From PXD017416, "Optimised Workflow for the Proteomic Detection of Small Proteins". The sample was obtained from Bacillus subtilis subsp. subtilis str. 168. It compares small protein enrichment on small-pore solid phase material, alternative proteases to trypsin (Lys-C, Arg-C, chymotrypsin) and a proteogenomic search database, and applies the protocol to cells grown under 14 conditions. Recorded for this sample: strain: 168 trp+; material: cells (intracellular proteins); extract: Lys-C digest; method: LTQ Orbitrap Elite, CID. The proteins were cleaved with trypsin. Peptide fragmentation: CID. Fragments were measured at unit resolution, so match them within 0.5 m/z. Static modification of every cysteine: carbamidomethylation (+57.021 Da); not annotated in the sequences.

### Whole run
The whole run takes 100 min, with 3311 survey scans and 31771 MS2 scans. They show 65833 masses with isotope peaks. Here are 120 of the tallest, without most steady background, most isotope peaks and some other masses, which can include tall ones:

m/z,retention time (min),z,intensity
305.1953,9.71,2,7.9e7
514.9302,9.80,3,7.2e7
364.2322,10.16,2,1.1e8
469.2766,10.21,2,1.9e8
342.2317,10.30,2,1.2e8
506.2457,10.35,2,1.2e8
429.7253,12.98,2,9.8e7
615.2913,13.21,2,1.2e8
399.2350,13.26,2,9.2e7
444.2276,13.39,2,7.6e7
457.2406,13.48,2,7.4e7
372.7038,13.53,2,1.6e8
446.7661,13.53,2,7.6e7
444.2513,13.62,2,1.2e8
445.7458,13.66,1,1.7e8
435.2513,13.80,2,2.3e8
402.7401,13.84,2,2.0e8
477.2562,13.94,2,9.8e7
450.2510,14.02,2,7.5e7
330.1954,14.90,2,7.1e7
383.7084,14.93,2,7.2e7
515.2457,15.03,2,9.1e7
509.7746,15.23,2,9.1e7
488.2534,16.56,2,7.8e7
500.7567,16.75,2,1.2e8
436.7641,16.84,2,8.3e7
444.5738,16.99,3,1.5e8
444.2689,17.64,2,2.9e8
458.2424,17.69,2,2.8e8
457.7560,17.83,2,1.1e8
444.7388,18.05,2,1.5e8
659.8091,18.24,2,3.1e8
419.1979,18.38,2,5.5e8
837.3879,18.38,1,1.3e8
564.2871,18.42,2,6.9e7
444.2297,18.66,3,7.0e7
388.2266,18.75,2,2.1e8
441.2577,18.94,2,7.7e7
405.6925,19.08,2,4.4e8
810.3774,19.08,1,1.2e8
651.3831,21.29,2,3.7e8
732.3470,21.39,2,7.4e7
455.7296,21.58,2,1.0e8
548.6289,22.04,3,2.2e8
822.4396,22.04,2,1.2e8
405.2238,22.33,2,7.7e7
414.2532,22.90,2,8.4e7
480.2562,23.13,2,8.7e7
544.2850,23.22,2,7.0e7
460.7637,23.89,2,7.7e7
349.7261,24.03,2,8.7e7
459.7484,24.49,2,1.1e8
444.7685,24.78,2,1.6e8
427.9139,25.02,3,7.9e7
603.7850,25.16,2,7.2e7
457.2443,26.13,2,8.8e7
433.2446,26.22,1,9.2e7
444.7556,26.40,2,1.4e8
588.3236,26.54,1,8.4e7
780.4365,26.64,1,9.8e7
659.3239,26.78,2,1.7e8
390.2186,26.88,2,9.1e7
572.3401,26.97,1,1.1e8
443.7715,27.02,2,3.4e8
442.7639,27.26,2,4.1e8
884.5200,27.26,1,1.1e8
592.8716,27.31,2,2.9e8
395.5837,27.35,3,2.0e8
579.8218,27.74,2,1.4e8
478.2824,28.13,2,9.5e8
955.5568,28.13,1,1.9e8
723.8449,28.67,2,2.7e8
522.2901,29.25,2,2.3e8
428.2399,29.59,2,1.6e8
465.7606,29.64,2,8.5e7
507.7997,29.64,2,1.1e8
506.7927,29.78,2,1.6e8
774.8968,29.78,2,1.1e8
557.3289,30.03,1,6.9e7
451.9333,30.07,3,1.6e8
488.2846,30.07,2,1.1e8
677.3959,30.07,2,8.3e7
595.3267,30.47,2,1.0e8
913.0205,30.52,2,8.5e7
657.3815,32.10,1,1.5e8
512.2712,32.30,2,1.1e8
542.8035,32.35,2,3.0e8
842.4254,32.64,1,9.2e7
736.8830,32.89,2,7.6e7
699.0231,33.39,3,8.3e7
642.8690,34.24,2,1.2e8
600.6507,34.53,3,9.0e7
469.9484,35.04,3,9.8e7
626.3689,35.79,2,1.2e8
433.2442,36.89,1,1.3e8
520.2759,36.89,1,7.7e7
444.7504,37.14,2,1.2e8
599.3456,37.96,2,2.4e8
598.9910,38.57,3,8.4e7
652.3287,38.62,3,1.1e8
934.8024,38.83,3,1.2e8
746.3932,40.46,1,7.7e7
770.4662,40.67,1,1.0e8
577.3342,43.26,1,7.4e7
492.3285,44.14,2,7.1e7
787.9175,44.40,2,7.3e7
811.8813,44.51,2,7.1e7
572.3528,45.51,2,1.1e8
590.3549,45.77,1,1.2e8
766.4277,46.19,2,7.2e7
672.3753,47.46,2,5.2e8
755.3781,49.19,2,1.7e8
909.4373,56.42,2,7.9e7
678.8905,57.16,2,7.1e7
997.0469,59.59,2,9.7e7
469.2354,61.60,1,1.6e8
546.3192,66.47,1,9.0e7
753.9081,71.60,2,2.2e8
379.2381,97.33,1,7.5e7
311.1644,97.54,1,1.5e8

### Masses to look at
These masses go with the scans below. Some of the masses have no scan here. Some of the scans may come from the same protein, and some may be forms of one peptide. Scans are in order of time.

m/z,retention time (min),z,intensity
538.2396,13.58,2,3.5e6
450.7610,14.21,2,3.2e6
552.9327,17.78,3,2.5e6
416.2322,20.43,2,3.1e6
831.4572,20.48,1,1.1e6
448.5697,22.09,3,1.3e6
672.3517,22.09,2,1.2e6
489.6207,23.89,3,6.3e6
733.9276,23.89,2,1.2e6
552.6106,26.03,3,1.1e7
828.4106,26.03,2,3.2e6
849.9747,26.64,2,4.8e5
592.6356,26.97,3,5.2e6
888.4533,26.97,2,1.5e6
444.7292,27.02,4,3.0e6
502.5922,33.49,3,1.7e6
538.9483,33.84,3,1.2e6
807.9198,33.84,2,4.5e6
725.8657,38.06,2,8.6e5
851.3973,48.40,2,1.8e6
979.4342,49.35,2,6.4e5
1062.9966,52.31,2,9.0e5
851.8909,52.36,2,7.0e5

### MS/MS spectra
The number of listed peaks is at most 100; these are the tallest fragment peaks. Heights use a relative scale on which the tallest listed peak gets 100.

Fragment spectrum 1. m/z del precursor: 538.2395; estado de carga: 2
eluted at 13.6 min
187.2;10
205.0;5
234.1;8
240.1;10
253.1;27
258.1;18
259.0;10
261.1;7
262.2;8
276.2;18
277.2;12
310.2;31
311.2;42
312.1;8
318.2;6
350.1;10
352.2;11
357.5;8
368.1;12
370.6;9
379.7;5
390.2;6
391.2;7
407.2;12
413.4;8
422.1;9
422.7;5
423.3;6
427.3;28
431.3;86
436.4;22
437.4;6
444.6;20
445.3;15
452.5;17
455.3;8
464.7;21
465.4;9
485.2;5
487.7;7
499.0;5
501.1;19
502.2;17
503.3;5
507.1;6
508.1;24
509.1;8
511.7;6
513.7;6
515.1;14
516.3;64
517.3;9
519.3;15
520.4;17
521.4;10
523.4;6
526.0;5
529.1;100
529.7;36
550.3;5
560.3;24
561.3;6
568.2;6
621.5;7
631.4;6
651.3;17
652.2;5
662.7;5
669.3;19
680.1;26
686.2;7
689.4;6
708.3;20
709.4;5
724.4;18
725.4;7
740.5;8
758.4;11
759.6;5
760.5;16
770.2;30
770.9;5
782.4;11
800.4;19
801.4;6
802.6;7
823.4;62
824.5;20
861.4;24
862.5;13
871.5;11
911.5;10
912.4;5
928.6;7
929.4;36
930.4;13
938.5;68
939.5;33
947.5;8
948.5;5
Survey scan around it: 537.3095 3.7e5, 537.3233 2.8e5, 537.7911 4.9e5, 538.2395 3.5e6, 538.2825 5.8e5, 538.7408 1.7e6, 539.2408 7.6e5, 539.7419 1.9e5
Top candidate: HDDSITMEK
Estimated confidence: 99%
Annotated peaks: 253.1 [b2]; 258.1 [y2-H2O]; 276.2 [y2]; 311.2 [y5(2+)]; 350.1 [b3-H2O]; 368.1 [b3]; 390.2 [y3-NH3]; 407.2 [y3]; 508.1 [y4]; 509.1 [y4+i]; 529.1 [precursor-H2O(2+)]; 550.3 [b5-H2O]; 568.2 [b5]; 621.5 [y5]; 651.3 [b6-H2O]; 652.2 [b6-H2O+i]; 669.3 [b6]; 708.3 [y6]; 709.4 [y6+i]; 782.4 [b7-H2O]; 800.4 [b7]; 801.4 [b7+i]; 823.4 [y7]; 824.5 [y7+i]; 911.5 [b8-H2O]; 912.4 [b8-H2O+i]; 929.4 [b8]; 930.4 [b8+i]; 938.5 [y8]; 939.5 [y8+i]

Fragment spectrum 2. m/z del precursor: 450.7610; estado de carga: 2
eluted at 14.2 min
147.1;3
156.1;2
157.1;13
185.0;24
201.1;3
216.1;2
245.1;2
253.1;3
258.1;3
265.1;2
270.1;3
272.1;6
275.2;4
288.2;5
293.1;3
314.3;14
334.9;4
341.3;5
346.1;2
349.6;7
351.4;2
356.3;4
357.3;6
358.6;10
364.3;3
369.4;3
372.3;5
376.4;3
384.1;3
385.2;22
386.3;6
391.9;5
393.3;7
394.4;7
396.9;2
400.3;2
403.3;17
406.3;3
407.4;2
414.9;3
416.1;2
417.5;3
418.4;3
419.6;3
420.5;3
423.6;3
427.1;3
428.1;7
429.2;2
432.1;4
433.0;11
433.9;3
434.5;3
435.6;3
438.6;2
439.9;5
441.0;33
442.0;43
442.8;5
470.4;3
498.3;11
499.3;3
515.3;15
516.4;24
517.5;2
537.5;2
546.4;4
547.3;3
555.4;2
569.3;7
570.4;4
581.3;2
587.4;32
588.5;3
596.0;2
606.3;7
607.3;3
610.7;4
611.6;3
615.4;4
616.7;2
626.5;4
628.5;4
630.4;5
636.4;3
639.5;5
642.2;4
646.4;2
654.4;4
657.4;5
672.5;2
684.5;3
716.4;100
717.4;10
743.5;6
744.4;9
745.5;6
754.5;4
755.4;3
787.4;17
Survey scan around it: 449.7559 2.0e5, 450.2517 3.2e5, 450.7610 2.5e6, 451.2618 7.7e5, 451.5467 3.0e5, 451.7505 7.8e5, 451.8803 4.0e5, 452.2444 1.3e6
Top candidate: IAEAIQQK
Estimated confidence: 99%
Annotated peaks: 147.1 [y1]; 157.1 [a2]; 185.0 [b2]; 275.2 [y2]; 314.3 [b3]; 358.6 [y6(2+)]; 385.2 [b4 or y3-H2O]; 403.3 [y3]; 442.0 [precursor-H2O(2+)]; 498.3 [b5]; 516.4 [y4]; 517.5 [y4+i]; 587.4 [y5]; 588.5 [y5+i]; 626.5 [b6]; 716.4 [y6]; 717.4 [y6+i]; 754.5 [b7]; 787.4 [y7]

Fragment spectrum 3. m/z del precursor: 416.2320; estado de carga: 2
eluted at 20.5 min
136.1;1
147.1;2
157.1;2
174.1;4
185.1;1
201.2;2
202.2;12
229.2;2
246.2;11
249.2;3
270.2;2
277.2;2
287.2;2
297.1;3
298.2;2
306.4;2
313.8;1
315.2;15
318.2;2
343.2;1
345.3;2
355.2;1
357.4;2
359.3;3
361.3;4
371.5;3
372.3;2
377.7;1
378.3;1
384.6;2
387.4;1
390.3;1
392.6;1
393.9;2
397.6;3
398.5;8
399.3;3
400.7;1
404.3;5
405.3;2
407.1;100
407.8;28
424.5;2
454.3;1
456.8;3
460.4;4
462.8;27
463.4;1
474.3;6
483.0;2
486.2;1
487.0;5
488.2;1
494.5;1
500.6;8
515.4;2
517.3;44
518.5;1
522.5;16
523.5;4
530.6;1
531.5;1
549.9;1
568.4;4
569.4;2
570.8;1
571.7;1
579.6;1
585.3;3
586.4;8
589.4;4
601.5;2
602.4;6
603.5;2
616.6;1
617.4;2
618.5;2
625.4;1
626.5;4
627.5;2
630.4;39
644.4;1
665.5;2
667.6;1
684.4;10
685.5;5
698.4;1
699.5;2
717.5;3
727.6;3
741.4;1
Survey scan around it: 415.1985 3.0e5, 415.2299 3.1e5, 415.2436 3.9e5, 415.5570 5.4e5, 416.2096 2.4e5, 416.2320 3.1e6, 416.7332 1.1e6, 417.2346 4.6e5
Top candidate: NSLGVDVK
Estimated confidence: 99%
Annotated peaks: 147.1 [y1]; 174.1 [a2]; 202.2 [b2]; 246.2 [y2]; 297.1 [b3-H2O]; 315.2 [b3]; 359.3 [y7(2+)]; 361.3 [y3]; 407.1 [precursor-H2O(2+)]; 460.4 [y4]; 517.3 [y5]; 518.5 [y5+i]; 568.4 [b6-H2O]; 586.4 [b6]; 630.4 [y6]; 685.5 [b7]; 717.5 [y7]

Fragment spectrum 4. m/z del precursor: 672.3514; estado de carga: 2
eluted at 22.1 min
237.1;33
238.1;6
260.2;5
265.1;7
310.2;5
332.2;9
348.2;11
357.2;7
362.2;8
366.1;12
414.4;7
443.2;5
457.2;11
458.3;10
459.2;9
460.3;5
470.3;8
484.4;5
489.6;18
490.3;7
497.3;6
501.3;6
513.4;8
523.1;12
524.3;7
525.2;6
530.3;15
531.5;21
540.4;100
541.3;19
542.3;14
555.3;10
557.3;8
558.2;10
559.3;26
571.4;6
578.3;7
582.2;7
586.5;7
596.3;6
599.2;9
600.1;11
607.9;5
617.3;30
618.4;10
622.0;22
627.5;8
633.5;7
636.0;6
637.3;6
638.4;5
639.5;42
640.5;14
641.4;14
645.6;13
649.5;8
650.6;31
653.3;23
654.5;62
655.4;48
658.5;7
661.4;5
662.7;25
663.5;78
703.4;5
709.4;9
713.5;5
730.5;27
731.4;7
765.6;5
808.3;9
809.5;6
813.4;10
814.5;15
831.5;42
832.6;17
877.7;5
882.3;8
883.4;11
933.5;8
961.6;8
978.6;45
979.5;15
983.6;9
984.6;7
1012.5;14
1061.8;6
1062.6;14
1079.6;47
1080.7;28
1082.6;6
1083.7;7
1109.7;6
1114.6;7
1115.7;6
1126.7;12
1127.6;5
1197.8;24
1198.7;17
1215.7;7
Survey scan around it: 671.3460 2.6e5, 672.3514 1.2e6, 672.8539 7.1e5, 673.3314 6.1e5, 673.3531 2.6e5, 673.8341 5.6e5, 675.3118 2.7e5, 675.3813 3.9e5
Top candidate: TYTFTIRENAK
Estimated confidence: 99%
Annotated peaks: 237.1 [a2]; 265.1 [b2]; 332.2 [y3]; 348.2 [b3-H2O]; 366.1 [b3]; 443.2 [y4-H2O]; 540.4 [y9(2+)]; 596.3 [b5-H2O]; 617.3 [y5]; 618.4 [y5+i]; 622.0 [y10(2+)]; 663.5 [precursor-H2O(2+)]; 709.4 [b6-H2O]; 713.5 [y6-NH3]; 730.5 [y6]; 731.4 [y6+i]; 831.5 [y7]; 832.6 [y7+i]; 961.6 [y8-NH3]; 978.6 [y8]; 979.5 [y8+i]; 1012.5 [b8]; 1062.6 [y9-NH3]; 1079.6 [y9]; 1080.7 [y9+i]; 1126.7 [b9]; 1127.6 [b9+i]

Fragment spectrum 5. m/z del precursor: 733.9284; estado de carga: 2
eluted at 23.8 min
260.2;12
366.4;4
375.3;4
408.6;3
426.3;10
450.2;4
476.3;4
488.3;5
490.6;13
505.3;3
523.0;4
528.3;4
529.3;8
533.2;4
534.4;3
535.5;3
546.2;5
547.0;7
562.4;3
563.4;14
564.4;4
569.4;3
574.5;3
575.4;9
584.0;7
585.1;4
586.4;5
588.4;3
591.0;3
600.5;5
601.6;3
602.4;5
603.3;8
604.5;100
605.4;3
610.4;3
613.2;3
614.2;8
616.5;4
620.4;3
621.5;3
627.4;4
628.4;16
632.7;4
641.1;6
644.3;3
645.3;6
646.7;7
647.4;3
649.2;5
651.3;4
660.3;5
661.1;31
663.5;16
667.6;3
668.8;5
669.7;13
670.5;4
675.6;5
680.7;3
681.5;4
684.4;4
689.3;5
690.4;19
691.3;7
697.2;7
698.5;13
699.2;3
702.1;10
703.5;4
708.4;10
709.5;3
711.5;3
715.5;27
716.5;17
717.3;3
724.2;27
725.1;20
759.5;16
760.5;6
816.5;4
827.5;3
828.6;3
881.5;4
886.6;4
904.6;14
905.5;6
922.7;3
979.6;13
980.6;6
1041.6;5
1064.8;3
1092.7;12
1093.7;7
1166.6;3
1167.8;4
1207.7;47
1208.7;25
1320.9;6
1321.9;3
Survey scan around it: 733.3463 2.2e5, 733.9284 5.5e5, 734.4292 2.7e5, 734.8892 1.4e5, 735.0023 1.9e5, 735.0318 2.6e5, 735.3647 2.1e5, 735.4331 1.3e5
Top candidate: GIVRHPVGYIDLK
Estimated confidence: 99%
Annotated peaks: 260.2 [y2]; 375.3 [y3]; 426.3 [b4]; 488.3 [y4]; 490.6 [b9(2+)]; 563.4 [b5]; 564.4 [b5+i]; 604.5 [b11(2+)]; 661.1 [b12(2+)]; 690.4 [y6-H2O]; 691.3 [y6-H2O+i]; 708.4 [y6]; 709.5 [y6+i]; 759.5 [b7]; 760.5 [b7+i]; 816.5 [b8]; 886.6 [y8-H2O]; 904.6 [y8]; 905.5 [y8+i]; 979.6 [b9]; 980.6 [b9+i]; 1041.6 [y9]; 1092.7 [b10]; 1093.7 [b10+i]; 1207.7 [b11]; 1208.7 [b11+i]; 1320.9 [b12]; 1321.9 [b12+i]

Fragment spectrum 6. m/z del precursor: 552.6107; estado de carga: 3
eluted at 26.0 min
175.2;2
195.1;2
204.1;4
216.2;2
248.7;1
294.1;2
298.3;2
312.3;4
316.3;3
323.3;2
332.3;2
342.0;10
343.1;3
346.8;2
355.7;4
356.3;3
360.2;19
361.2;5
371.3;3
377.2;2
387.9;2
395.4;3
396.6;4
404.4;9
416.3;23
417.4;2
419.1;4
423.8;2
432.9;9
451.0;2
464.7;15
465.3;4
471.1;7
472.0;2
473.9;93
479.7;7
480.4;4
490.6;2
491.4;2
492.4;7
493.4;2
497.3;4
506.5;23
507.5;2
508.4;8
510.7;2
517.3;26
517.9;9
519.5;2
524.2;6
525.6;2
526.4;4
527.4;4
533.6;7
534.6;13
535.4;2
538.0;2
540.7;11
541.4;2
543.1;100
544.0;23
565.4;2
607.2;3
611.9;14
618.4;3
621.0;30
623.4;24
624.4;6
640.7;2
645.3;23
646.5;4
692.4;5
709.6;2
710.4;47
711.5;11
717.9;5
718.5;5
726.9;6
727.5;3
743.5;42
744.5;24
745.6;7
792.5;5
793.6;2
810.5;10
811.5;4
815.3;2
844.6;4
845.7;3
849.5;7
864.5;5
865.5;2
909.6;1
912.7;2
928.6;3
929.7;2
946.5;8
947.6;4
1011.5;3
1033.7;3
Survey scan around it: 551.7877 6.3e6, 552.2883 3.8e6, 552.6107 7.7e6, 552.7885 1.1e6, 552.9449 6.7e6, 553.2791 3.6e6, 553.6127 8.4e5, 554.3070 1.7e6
Top candidate: PAHAFVSPGFTQPDGK
Estimated confidence: 99%
Annotated peaks: 204.1 [y2]; 360.2 [b4-NH3]; 361.2 [b4-NH3+i]; 404.4 [b8(2+)]; 416.3 [y4]; 417.4 [y4+i]; 432.9 [b9(2+)]; 464.7 [y9-H2O(2+)]; 473.9 [y9(2+)]; 506.5 [b10(2+)]; 517.3 [y10(2+)]; 524.2 [b5]; 611.9 [b12-H2O(2+)]; 621.0 [b12(2+)]; 623.4 [b6]; 624.4 [b6+i]; 645.3 [y6]; 646.5 [y6+i]; 692.4 [b7-H2O]; 710.4 [b7]; 711.5 [b7+i]; 726.9 [b14(2+)]; 792.5 [y7]; 793.6 [y7+i]; 849.5 [y8]; 864.5 [b9]; 865.5 [b9+i]; 946.5 [y9]; 947.6 [y9+i]; 1011.5 [b10]; 1033.7 [y10]

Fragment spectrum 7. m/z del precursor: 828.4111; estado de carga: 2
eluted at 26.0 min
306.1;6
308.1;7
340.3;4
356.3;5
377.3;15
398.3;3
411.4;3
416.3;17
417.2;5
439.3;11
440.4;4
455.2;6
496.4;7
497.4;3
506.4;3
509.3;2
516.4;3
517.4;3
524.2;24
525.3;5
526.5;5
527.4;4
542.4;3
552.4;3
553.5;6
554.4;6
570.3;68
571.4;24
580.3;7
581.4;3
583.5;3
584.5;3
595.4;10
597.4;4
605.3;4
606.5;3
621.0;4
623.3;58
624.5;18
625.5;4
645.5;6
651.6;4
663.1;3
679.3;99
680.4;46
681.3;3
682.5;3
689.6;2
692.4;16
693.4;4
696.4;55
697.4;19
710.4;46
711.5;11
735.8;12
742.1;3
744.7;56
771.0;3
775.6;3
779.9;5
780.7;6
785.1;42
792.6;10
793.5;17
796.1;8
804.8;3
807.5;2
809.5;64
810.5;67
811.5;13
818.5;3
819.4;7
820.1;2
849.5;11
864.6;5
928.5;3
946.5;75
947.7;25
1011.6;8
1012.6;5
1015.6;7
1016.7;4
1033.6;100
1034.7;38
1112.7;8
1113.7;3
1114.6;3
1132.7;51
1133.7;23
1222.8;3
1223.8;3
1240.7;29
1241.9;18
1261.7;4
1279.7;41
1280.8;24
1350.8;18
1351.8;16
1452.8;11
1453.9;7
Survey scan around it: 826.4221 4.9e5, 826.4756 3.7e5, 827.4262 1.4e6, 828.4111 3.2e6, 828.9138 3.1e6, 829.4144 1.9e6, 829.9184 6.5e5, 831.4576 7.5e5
Same neutral mass as scan 6, at another charge and at about the same time. Shared peaks include that scan's b9, b10, y4, y6, y7, y8, y9 and y10.
Top candidate: PAHAFVSPGFTQPDGK
Estimated confidence: 99%
Annotated peaks: 306.1 [b3]; 377.3 [b4]; 398.3 [y4-H2O]; 416.3 [y4]; 417.2 [y4+i]; 496.4 [a5]; 524.2 [b5]; 525.3 [b5+i]; 595.4 [a6]; 623.3 [b6]; 624.5 [b6+i]; 645.5 [y6]; 682.5 [a7]; 692.4 [b7-H2O]; 710.4 [b7]; 711.5 [b7+i]; 744.7 [y14(2+)]; 792.6 [y7]; 807.5 [b8]; 849.5 [y8]; 864.6 [b9]; 928.5 [y9-H2O]; 946.5 [y9]; 947.7 [y9+i]; 1011.6 [b10]; 1012.6 [b10+i]; 1015.6 [y10-H2O]; 1016.7 [y10-H2O+i]; 1033.6 [y10]; 1034.7 [y10+i]; 1112.7 [b11]; 1113.7 [b11+i]; 1114.6 [y11-H2O]; 1132.7 [y11]; 1133.7 [y11+i]; 1240.7 [b12]; 1241.9 [b12+i]; 1261.7 [y12-H2O]; 1279.7 [y12]; 1280.8 [y12+i]; 1350.8 [y13]; 1351.8 [y13+i]; 1452.8 [b14]; 1453.9 [b14+i]

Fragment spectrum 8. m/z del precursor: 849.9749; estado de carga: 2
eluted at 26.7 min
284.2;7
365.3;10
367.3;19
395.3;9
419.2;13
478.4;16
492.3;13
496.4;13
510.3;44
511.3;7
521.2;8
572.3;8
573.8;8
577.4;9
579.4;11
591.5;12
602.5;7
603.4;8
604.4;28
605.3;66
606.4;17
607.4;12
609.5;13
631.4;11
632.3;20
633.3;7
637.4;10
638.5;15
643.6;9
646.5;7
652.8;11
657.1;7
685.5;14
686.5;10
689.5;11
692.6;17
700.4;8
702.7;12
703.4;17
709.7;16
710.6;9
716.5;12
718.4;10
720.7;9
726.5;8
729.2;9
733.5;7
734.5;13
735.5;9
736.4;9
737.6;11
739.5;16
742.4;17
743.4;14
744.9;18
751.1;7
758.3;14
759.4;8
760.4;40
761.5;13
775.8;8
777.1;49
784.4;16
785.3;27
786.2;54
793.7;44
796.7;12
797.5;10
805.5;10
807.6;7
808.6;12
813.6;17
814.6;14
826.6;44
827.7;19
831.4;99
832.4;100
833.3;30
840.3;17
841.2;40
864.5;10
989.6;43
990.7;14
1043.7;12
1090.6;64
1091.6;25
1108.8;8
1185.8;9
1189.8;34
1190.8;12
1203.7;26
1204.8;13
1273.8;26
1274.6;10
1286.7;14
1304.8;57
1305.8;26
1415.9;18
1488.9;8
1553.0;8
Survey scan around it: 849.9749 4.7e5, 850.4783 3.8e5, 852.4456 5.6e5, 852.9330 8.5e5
Top candidate: LPAITLTYSTKPEHK
Estimated confidence: 99%
Annotated peaks: 284.2 [y2]; 367.3 [a4]; 395.3 [b4]; 478.4 [b5-H2O]; 492.3 [y4-H2O]; 496.4 [b5]; 510.3 [y4]; 511.3 [y4+i]; 591.5 [b6-H2O]; 602.5 [y10(2+)]; 609.5 [b6]; 638.5 [y5]; 700.4 [y12-H2O(2+)]; 709.7 [y12(2+)]; 739.5 [y6]; 777.1 [b14(2+)]; 793.7 [y14(2+)]; 826.6 [y7]; 827.7 [y7+i]; 841.2 [precursor-H2O(2+)]; 989.6 [y8]; 990.7 [y8+i]; 1043.7 [b10-H2O]; 1090.6 [y9]; 1091.6 [y9+i]; 1189.8 [b11]; 1190.8 [b11+i]; 1203.7 [y10]; 1204.8 [y10+i]; 1286.7 [b12 or y11-H2O]; 1304.8 [y11]; 1305.8 [y11+i]; 1415.9 [b13]; 1488.9 [y13]; 1553.0 [b14]

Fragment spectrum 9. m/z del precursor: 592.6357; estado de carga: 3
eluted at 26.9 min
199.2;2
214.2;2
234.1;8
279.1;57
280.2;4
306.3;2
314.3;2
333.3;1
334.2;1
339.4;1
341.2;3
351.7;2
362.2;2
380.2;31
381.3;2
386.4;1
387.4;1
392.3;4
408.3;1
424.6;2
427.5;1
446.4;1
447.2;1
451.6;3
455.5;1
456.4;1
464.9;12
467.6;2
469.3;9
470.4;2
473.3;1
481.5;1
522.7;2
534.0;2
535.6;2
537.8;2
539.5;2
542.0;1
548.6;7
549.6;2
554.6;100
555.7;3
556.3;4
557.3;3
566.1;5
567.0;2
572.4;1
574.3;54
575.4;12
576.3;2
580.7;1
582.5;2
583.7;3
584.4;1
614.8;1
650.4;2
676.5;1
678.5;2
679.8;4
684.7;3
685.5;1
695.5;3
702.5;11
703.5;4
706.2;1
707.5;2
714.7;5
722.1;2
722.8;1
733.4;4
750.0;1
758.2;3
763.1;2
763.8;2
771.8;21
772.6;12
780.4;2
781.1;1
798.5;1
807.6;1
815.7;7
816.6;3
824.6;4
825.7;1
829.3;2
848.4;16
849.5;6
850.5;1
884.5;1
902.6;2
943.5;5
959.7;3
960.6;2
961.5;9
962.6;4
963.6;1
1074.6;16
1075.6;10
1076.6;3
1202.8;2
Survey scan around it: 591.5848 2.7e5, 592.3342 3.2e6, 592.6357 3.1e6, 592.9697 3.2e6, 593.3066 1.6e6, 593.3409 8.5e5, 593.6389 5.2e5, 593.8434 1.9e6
Top candidate: DFREAGGDLIKPNESK
Estimated confidence: 99%
Annotated peaks: 234.1 [y2]; 464.9 [y8(2+)]; 554.6 [y15(3+)]; 556.3 [y5-H2O]; 574.3 [y5]; 575.4 [y5+i]; 702.5 [y6]; 703.5 [y6+i]; 733.4 [b7]; 771.8 [b14(2+)]; 848.4 [b8]; 849.5 [b8+i]; 943.5 [b9-H2O]; 961.5 [b9]; 962.6 [b9+i]; 1074.6 [b10]; 1075.6 [b10+i]; 1202.8 [b11]

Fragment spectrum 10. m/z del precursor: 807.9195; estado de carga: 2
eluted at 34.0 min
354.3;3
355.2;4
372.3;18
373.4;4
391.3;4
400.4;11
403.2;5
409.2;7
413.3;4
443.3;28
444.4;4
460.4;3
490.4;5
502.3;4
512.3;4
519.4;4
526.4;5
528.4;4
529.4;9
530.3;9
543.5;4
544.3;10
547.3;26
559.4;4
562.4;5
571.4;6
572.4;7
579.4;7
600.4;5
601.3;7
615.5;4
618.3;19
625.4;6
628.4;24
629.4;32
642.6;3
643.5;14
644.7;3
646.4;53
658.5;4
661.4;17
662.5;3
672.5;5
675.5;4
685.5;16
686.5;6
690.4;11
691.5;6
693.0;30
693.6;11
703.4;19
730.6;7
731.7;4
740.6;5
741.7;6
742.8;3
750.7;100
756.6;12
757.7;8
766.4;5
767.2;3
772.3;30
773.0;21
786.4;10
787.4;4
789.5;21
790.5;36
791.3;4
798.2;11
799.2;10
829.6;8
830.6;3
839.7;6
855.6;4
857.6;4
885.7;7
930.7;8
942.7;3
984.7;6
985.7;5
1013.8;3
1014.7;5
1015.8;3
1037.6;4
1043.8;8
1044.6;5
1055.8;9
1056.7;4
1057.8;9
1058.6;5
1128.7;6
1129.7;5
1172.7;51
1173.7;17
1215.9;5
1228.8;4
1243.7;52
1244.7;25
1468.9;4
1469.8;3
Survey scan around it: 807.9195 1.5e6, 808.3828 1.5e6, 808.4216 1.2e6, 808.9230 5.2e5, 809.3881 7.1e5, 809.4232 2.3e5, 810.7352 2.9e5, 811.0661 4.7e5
Top candidate: DDRTLEVTLEAPQK
Estimated confidence: 99%
Annotated peaks: 354.3 [y3-H2O]; 372.3 [y3]; 373.4 [y3+i]; 443.3 [y4]; 444.4 [y4+i]; 572.4 [y5]; 601.3 [b5]; 685.5 [y6]; 686.5 [y6+i]; 693.0 [y12(2+)]; 750.7 [y13(2+)]; 786.4 [y7]; 787.4 [y7+i]; 829.6 [b7]; 830.6 [b7+i]; 1172.7 [b10]; 1173.7 [b10+i]; 1228.8 [y11]; 1243.7 [b11]; 1244.7 [b11+i]; 1468.9 [b13]; 1469.8 [b13+i]

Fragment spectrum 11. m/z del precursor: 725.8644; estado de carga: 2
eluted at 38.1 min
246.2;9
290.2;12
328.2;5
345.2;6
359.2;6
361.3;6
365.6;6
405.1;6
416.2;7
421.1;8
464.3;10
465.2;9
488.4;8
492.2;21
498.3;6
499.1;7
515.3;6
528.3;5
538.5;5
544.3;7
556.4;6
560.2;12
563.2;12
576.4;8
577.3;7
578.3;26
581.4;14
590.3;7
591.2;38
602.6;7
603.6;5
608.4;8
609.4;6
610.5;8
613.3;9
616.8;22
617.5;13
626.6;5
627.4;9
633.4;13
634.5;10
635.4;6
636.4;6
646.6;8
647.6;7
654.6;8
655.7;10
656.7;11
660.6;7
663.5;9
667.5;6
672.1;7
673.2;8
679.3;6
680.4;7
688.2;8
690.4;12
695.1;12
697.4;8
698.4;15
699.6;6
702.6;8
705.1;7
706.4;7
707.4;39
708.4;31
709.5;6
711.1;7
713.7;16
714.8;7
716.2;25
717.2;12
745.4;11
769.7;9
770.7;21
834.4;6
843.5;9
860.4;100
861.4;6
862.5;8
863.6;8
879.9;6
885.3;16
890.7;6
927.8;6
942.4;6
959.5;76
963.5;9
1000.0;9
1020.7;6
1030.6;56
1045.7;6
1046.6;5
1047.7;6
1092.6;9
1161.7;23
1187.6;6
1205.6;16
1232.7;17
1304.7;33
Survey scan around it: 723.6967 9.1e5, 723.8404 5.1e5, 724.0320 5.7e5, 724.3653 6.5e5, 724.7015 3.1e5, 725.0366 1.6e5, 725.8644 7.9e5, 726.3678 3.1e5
Top candidate: AFAMAVDQEEIVK
Estimated confidence: 99%
Annotated peaks: 246.2 [y2]; 290.2 [b3]; 359.2 [y3]; 421.1 [b4]; 464.3 [a5]; 488.4 [y4]; 492.2 [b5]; 581.4 [y10(2+)]; 591.2 [b6]; 616.8 [y11(2+)]; 617.5 [y5]; 690.4 [y12(2+)]; 706.4 [b7]; 745.4 [y6]; 834.4 [b8]; 843.5 [y7-NH3]; 860.4 [y7]; 861.4 [y7+i]; 959.5 [y8]; 963.5 [b9]; 1030.6 [y9]; 1092.6 [b10]; 1161.7 [y10]; 1187.6 [b11-H2O]; 1205.6 [b11]; 1232.7 [y11]; 1304.7 [b12]

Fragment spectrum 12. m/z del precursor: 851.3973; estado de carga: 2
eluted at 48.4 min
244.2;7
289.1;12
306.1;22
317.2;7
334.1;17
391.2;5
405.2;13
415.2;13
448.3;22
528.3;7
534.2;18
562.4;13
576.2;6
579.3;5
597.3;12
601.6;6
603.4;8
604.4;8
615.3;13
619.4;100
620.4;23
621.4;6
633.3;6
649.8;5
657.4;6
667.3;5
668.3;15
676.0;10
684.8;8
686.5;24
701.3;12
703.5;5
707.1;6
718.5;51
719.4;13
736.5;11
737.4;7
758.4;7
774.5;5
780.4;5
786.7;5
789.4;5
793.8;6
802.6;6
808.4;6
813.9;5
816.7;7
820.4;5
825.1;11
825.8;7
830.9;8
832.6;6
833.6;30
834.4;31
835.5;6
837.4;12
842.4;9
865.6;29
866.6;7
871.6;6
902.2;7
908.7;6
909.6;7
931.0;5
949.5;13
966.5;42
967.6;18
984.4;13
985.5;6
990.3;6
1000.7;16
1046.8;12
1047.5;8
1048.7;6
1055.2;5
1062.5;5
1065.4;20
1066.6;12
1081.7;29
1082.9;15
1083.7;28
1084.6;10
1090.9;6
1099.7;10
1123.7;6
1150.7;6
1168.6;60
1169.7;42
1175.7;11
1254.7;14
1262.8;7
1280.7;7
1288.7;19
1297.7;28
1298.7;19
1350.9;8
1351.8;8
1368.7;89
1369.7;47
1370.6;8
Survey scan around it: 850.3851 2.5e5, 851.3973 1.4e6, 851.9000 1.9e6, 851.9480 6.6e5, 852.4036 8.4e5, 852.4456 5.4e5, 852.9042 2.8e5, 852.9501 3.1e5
Top candidate: WFAESDTFVGNGPFK
Estimated confidence: 99%
Annotated peaks: 306.1 [a2]; 334.1 [b2]; 391.2 [y3]; 405.2 [b3]; 448.3 [y4]; 534.2 [b4]; 562.4 [y5]; 603.4 [b5-H2O]; 619.4 [y6]; 620.4 [y6+i]; 718.5 [y7]; 719.4 [y7+i]; 758.4 [y14(2+)]; 837.4 [b7]; 842.4 [precursor-H2O(2+)]; 865.6 [y8]; 866.6 [y8+i]; 949.5 [y9-NH3]; 966.5 [y9]; 967.6 [y9+i]; 984.4 [b8]; 985.5 [b8+i]; 1081.7 [y10]; 1150.7 [y11-H2O]; 1168.6 [y11]; 1169.7 [y11+i]; 1254.7 [b11]; 1297.7 [y12]; 1298.7 [y12+i]; 1368.7 [y13]; 1369.7 [y13+i]

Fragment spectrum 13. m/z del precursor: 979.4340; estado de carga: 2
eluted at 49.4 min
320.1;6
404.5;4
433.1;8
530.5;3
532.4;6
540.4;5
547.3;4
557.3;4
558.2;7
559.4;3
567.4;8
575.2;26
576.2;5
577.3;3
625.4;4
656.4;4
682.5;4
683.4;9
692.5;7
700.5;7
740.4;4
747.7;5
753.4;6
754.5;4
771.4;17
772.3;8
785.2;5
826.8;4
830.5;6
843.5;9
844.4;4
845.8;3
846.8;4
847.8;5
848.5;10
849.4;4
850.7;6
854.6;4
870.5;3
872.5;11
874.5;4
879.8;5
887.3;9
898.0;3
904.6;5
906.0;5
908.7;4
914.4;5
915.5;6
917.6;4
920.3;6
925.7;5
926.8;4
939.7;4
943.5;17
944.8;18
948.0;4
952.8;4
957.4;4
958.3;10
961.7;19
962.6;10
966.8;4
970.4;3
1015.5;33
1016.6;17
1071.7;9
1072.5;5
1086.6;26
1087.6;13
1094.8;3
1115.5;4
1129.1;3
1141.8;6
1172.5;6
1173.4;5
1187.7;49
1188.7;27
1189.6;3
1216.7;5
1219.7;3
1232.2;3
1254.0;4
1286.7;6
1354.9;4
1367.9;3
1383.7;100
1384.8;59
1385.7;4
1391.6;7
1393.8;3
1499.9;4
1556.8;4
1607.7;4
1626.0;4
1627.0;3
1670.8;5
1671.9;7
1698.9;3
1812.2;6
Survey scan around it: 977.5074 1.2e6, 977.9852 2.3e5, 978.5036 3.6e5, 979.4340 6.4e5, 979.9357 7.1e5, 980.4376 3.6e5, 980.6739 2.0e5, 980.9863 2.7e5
Top candidate: WTN(+0.98)GDPVTAGDFEYAWK
Estimated confidence: 85%
Annotated peaks: 547.3 [a5]; 557.3 [b5-H2O]; 558.2 [b5-NH3]; 567.4 [y4]; 575.2 [b5]; 576.2 [b5+i]; 683.4 [y12-H2O(2+)]; 753.4 [b7-H2O]; 771.4 [b7]; 772.3 [b7+i]; 843.5 [y6]; 844.4 [y6+i]; 872.5 [b8]; 915.5 [a9]; 943.5 [b9]; 958.3 [y7]; 1015.5 [y8]; 1016.6 [y8+i]; 1086.6 [y9]; 1087.6 [y9+i]; 1115.5 [b11]; 1187.7 [y10]; 1188.7 [y10+i]; 1286.7 [y11]; 1383.7 [y12]; 1384.8 [y12+i]; 1391.6 [b13]; 1607.7 [b15-H2O]; 1670.8 [y15]

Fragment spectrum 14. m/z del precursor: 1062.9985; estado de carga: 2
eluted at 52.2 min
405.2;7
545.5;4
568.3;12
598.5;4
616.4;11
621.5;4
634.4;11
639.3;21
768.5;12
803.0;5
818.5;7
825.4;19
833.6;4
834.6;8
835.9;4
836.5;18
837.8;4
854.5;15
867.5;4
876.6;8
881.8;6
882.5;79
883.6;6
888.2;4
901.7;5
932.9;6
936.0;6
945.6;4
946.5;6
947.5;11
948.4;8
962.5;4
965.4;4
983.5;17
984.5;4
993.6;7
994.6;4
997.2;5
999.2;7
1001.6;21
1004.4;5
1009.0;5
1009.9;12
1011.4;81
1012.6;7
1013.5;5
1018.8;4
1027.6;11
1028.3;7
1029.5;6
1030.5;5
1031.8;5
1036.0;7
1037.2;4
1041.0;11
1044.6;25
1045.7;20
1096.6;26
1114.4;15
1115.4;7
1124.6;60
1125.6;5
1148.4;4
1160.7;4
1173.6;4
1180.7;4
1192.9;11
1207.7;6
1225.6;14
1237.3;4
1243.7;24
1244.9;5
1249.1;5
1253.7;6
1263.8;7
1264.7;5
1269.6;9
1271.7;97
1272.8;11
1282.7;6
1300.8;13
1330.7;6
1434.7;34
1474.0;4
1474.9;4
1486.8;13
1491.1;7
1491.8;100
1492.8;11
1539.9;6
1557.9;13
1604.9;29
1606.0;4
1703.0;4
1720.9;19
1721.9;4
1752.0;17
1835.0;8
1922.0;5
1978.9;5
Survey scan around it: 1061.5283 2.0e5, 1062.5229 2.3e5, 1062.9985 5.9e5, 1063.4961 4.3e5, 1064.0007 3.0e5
Top candidate: GASSAFLGYFIEGGEAYNSGK
Estimated confidence: 99%
Annotated peaks: 405.2 [y4]; 568.3 [y5]; 616.4 [b7-H2O]; 621.5 [y6-H2O]; 634.4 [b7]; 639.3 [y6]; 768.5 [y7]; 803.0 [y15(2+)]; 825.4 [y8]; 836.5 [b9-H2O]; 854.5 [b9]; 876.6 [y16(2+)]; 882.5 [y9]; 883.6 [y9+i]; 983.5 [b10-H2O]; 984.5 [b10-H2O+i]; 999.2 [y19(2+)]; 1001.6 [b10]; 1011.4 [y10]; 1096.6 [b11-H2O]; 1124.6 [y11]; 1125.6 [y11+i]; 1225.6 [b12-H2O]; 1243.7 [b12]; 1253.7 [y12-H2O]; 1271.7 [y12]; 1272.8 [y12+i]; 1282.7 [b13-H2O]; 1300.8 [b13]; 1434.7 [y13]; 1486.8 [b15]; 1491.8 [y14]; 1492.8 [y14+i]; 1539.9 [b16-H2O]; 1557.9 [b16]; 1604.9 [y15]; 1606.0 [y15+i]; 1703.0 [b17-H2O]; 1720.9 [b17]; 1721.9 [b17+i]; 1752.0 [y16]; 1922.0 [b19]; 1978.9 [b20]

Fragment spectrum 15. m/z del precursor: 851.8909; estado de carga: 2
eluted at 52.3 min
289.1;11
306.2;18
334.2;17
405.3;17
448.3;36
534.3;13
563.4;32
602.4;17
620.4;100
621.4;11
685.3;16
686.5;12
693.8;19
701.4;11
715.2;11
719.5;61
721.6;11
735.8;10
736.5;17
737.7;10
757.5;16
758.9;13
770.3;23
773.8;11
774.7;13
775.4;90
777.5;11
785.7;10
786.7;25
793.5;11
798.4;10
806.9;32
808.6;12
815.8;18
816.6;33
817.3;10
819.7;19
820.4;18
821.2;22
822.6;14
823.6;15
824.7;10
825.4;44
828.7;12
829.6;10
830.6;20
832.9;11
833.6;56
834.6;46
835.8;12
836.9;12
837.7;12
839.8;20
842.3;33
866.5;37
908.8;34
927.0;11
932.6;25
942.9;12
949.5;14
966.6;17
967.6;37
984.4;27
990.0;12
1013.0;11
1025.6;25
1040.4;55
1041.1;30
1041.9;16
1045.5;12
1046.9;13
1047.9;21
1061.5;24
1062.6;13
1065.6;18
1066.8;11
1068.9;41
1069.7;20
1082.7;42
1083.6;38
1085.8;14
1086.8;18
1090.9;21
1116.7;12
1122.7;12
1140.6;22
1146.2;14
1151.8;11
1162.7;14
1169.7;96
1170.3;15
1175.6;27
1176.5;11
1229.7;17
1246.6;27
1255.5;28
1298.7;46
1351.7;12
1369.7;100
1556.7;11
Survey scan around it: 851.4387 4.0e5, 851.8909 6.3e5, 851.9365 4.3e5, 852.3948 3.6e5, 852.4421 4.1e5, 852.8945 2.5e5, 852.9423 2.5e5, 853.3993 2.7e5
Compared with scan 12, this peptide measures about 0.99 Da heavier. The peaks in common include that scan's b2, b3, b4 and y4.
Top candidate: WFAESDTFVGN(+0.98)GPFK
Estimated confidence: 99%
Annotated peaks: 334.2 [b2]; 405.3 [b3]; 448.3 [y4]; 534.3 [b4]; 563.4 [y5]; 602.4 [y6-H2O]; 620.4 [y6]; 719.5 [y7]; 736.5 [b6]; 866.5 [y8]; 966.6 [b8-H2O]; 967.6 [y9]; 1065.6 [b9-H2O or y10-NH3]; 1082.7 [y10]; 1140.6 [b10]; 1169.7 [y11]; 1298.7 [y12]; 1351.7 [y13-H2O]; 1369.7 [y13]; 1556.7 [b14]

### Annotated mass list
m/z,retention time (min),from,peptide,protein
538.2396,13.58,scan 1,HDDSITMEK,dppE
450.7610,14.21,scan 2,IAEAIQQK,dppE
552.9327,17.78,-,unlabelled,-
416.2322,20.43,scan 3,NSLGVDVK,dppE
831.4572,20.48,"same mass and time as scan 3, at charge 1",NSLGVDVK,dppE
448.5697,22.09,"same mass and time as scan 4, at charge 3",TYTFTIRENAK,dppE
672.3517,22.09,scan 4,TYTFTIRENAK,dppE
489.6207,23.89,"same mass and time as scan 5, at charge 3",GIVRHPVGYIDLK,dppE
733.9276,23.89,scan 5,GIVRHPVGYIDLK,dppE
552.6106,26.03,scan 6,PAHAFVSPGFTQPDGK,dppE
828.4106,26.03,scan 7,PAHAFVSPGFTQPDGK,dppE
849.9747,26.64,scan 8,LPAITLTYSTKPEHK,dppE
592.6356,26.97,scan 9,DFREAGGDLIKPNESK,dppE
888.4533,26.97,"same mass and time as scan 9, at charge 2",DFREAGGDLIKPNESK,dppE
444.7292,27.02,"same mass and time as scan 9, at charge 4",DFREAGGDLIKPNESK,dppE
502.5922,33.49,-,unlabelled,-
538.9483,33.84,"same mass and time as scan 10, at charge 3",DDRTLEVTLEAPQK,dppE
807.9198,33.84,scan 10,DDRTLEVTLEAPQK,dppE
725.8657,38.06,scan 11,AFAMAVDQEEIVK,dppE
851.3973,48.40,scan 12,WFAESDTFVGNGPFK,dppE
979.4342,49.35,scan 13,WTN(+0.98)GDPVTAGDFEYAWK,dppE
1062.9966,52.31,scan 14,GASSAFLGYFIEGGEAYNSGK,dppE
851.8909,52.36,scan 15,WFAESDTFVGN(+0.98)GPFK,dppE

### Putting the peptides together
- Scans 1, 2, 3, 4, 5, 6, 7, 8, 9, 10, 11, 12, 13, 14 and 15: 13 peptides of Dipeptide-binding protein DppE (dppE, P26906). These scans cover residues 103-130, 138-158, 170-183, 208-222, 228-236, 318-330, 339-370, 387-401, 403-410, 413-420 and 526-538 of its 543 residues.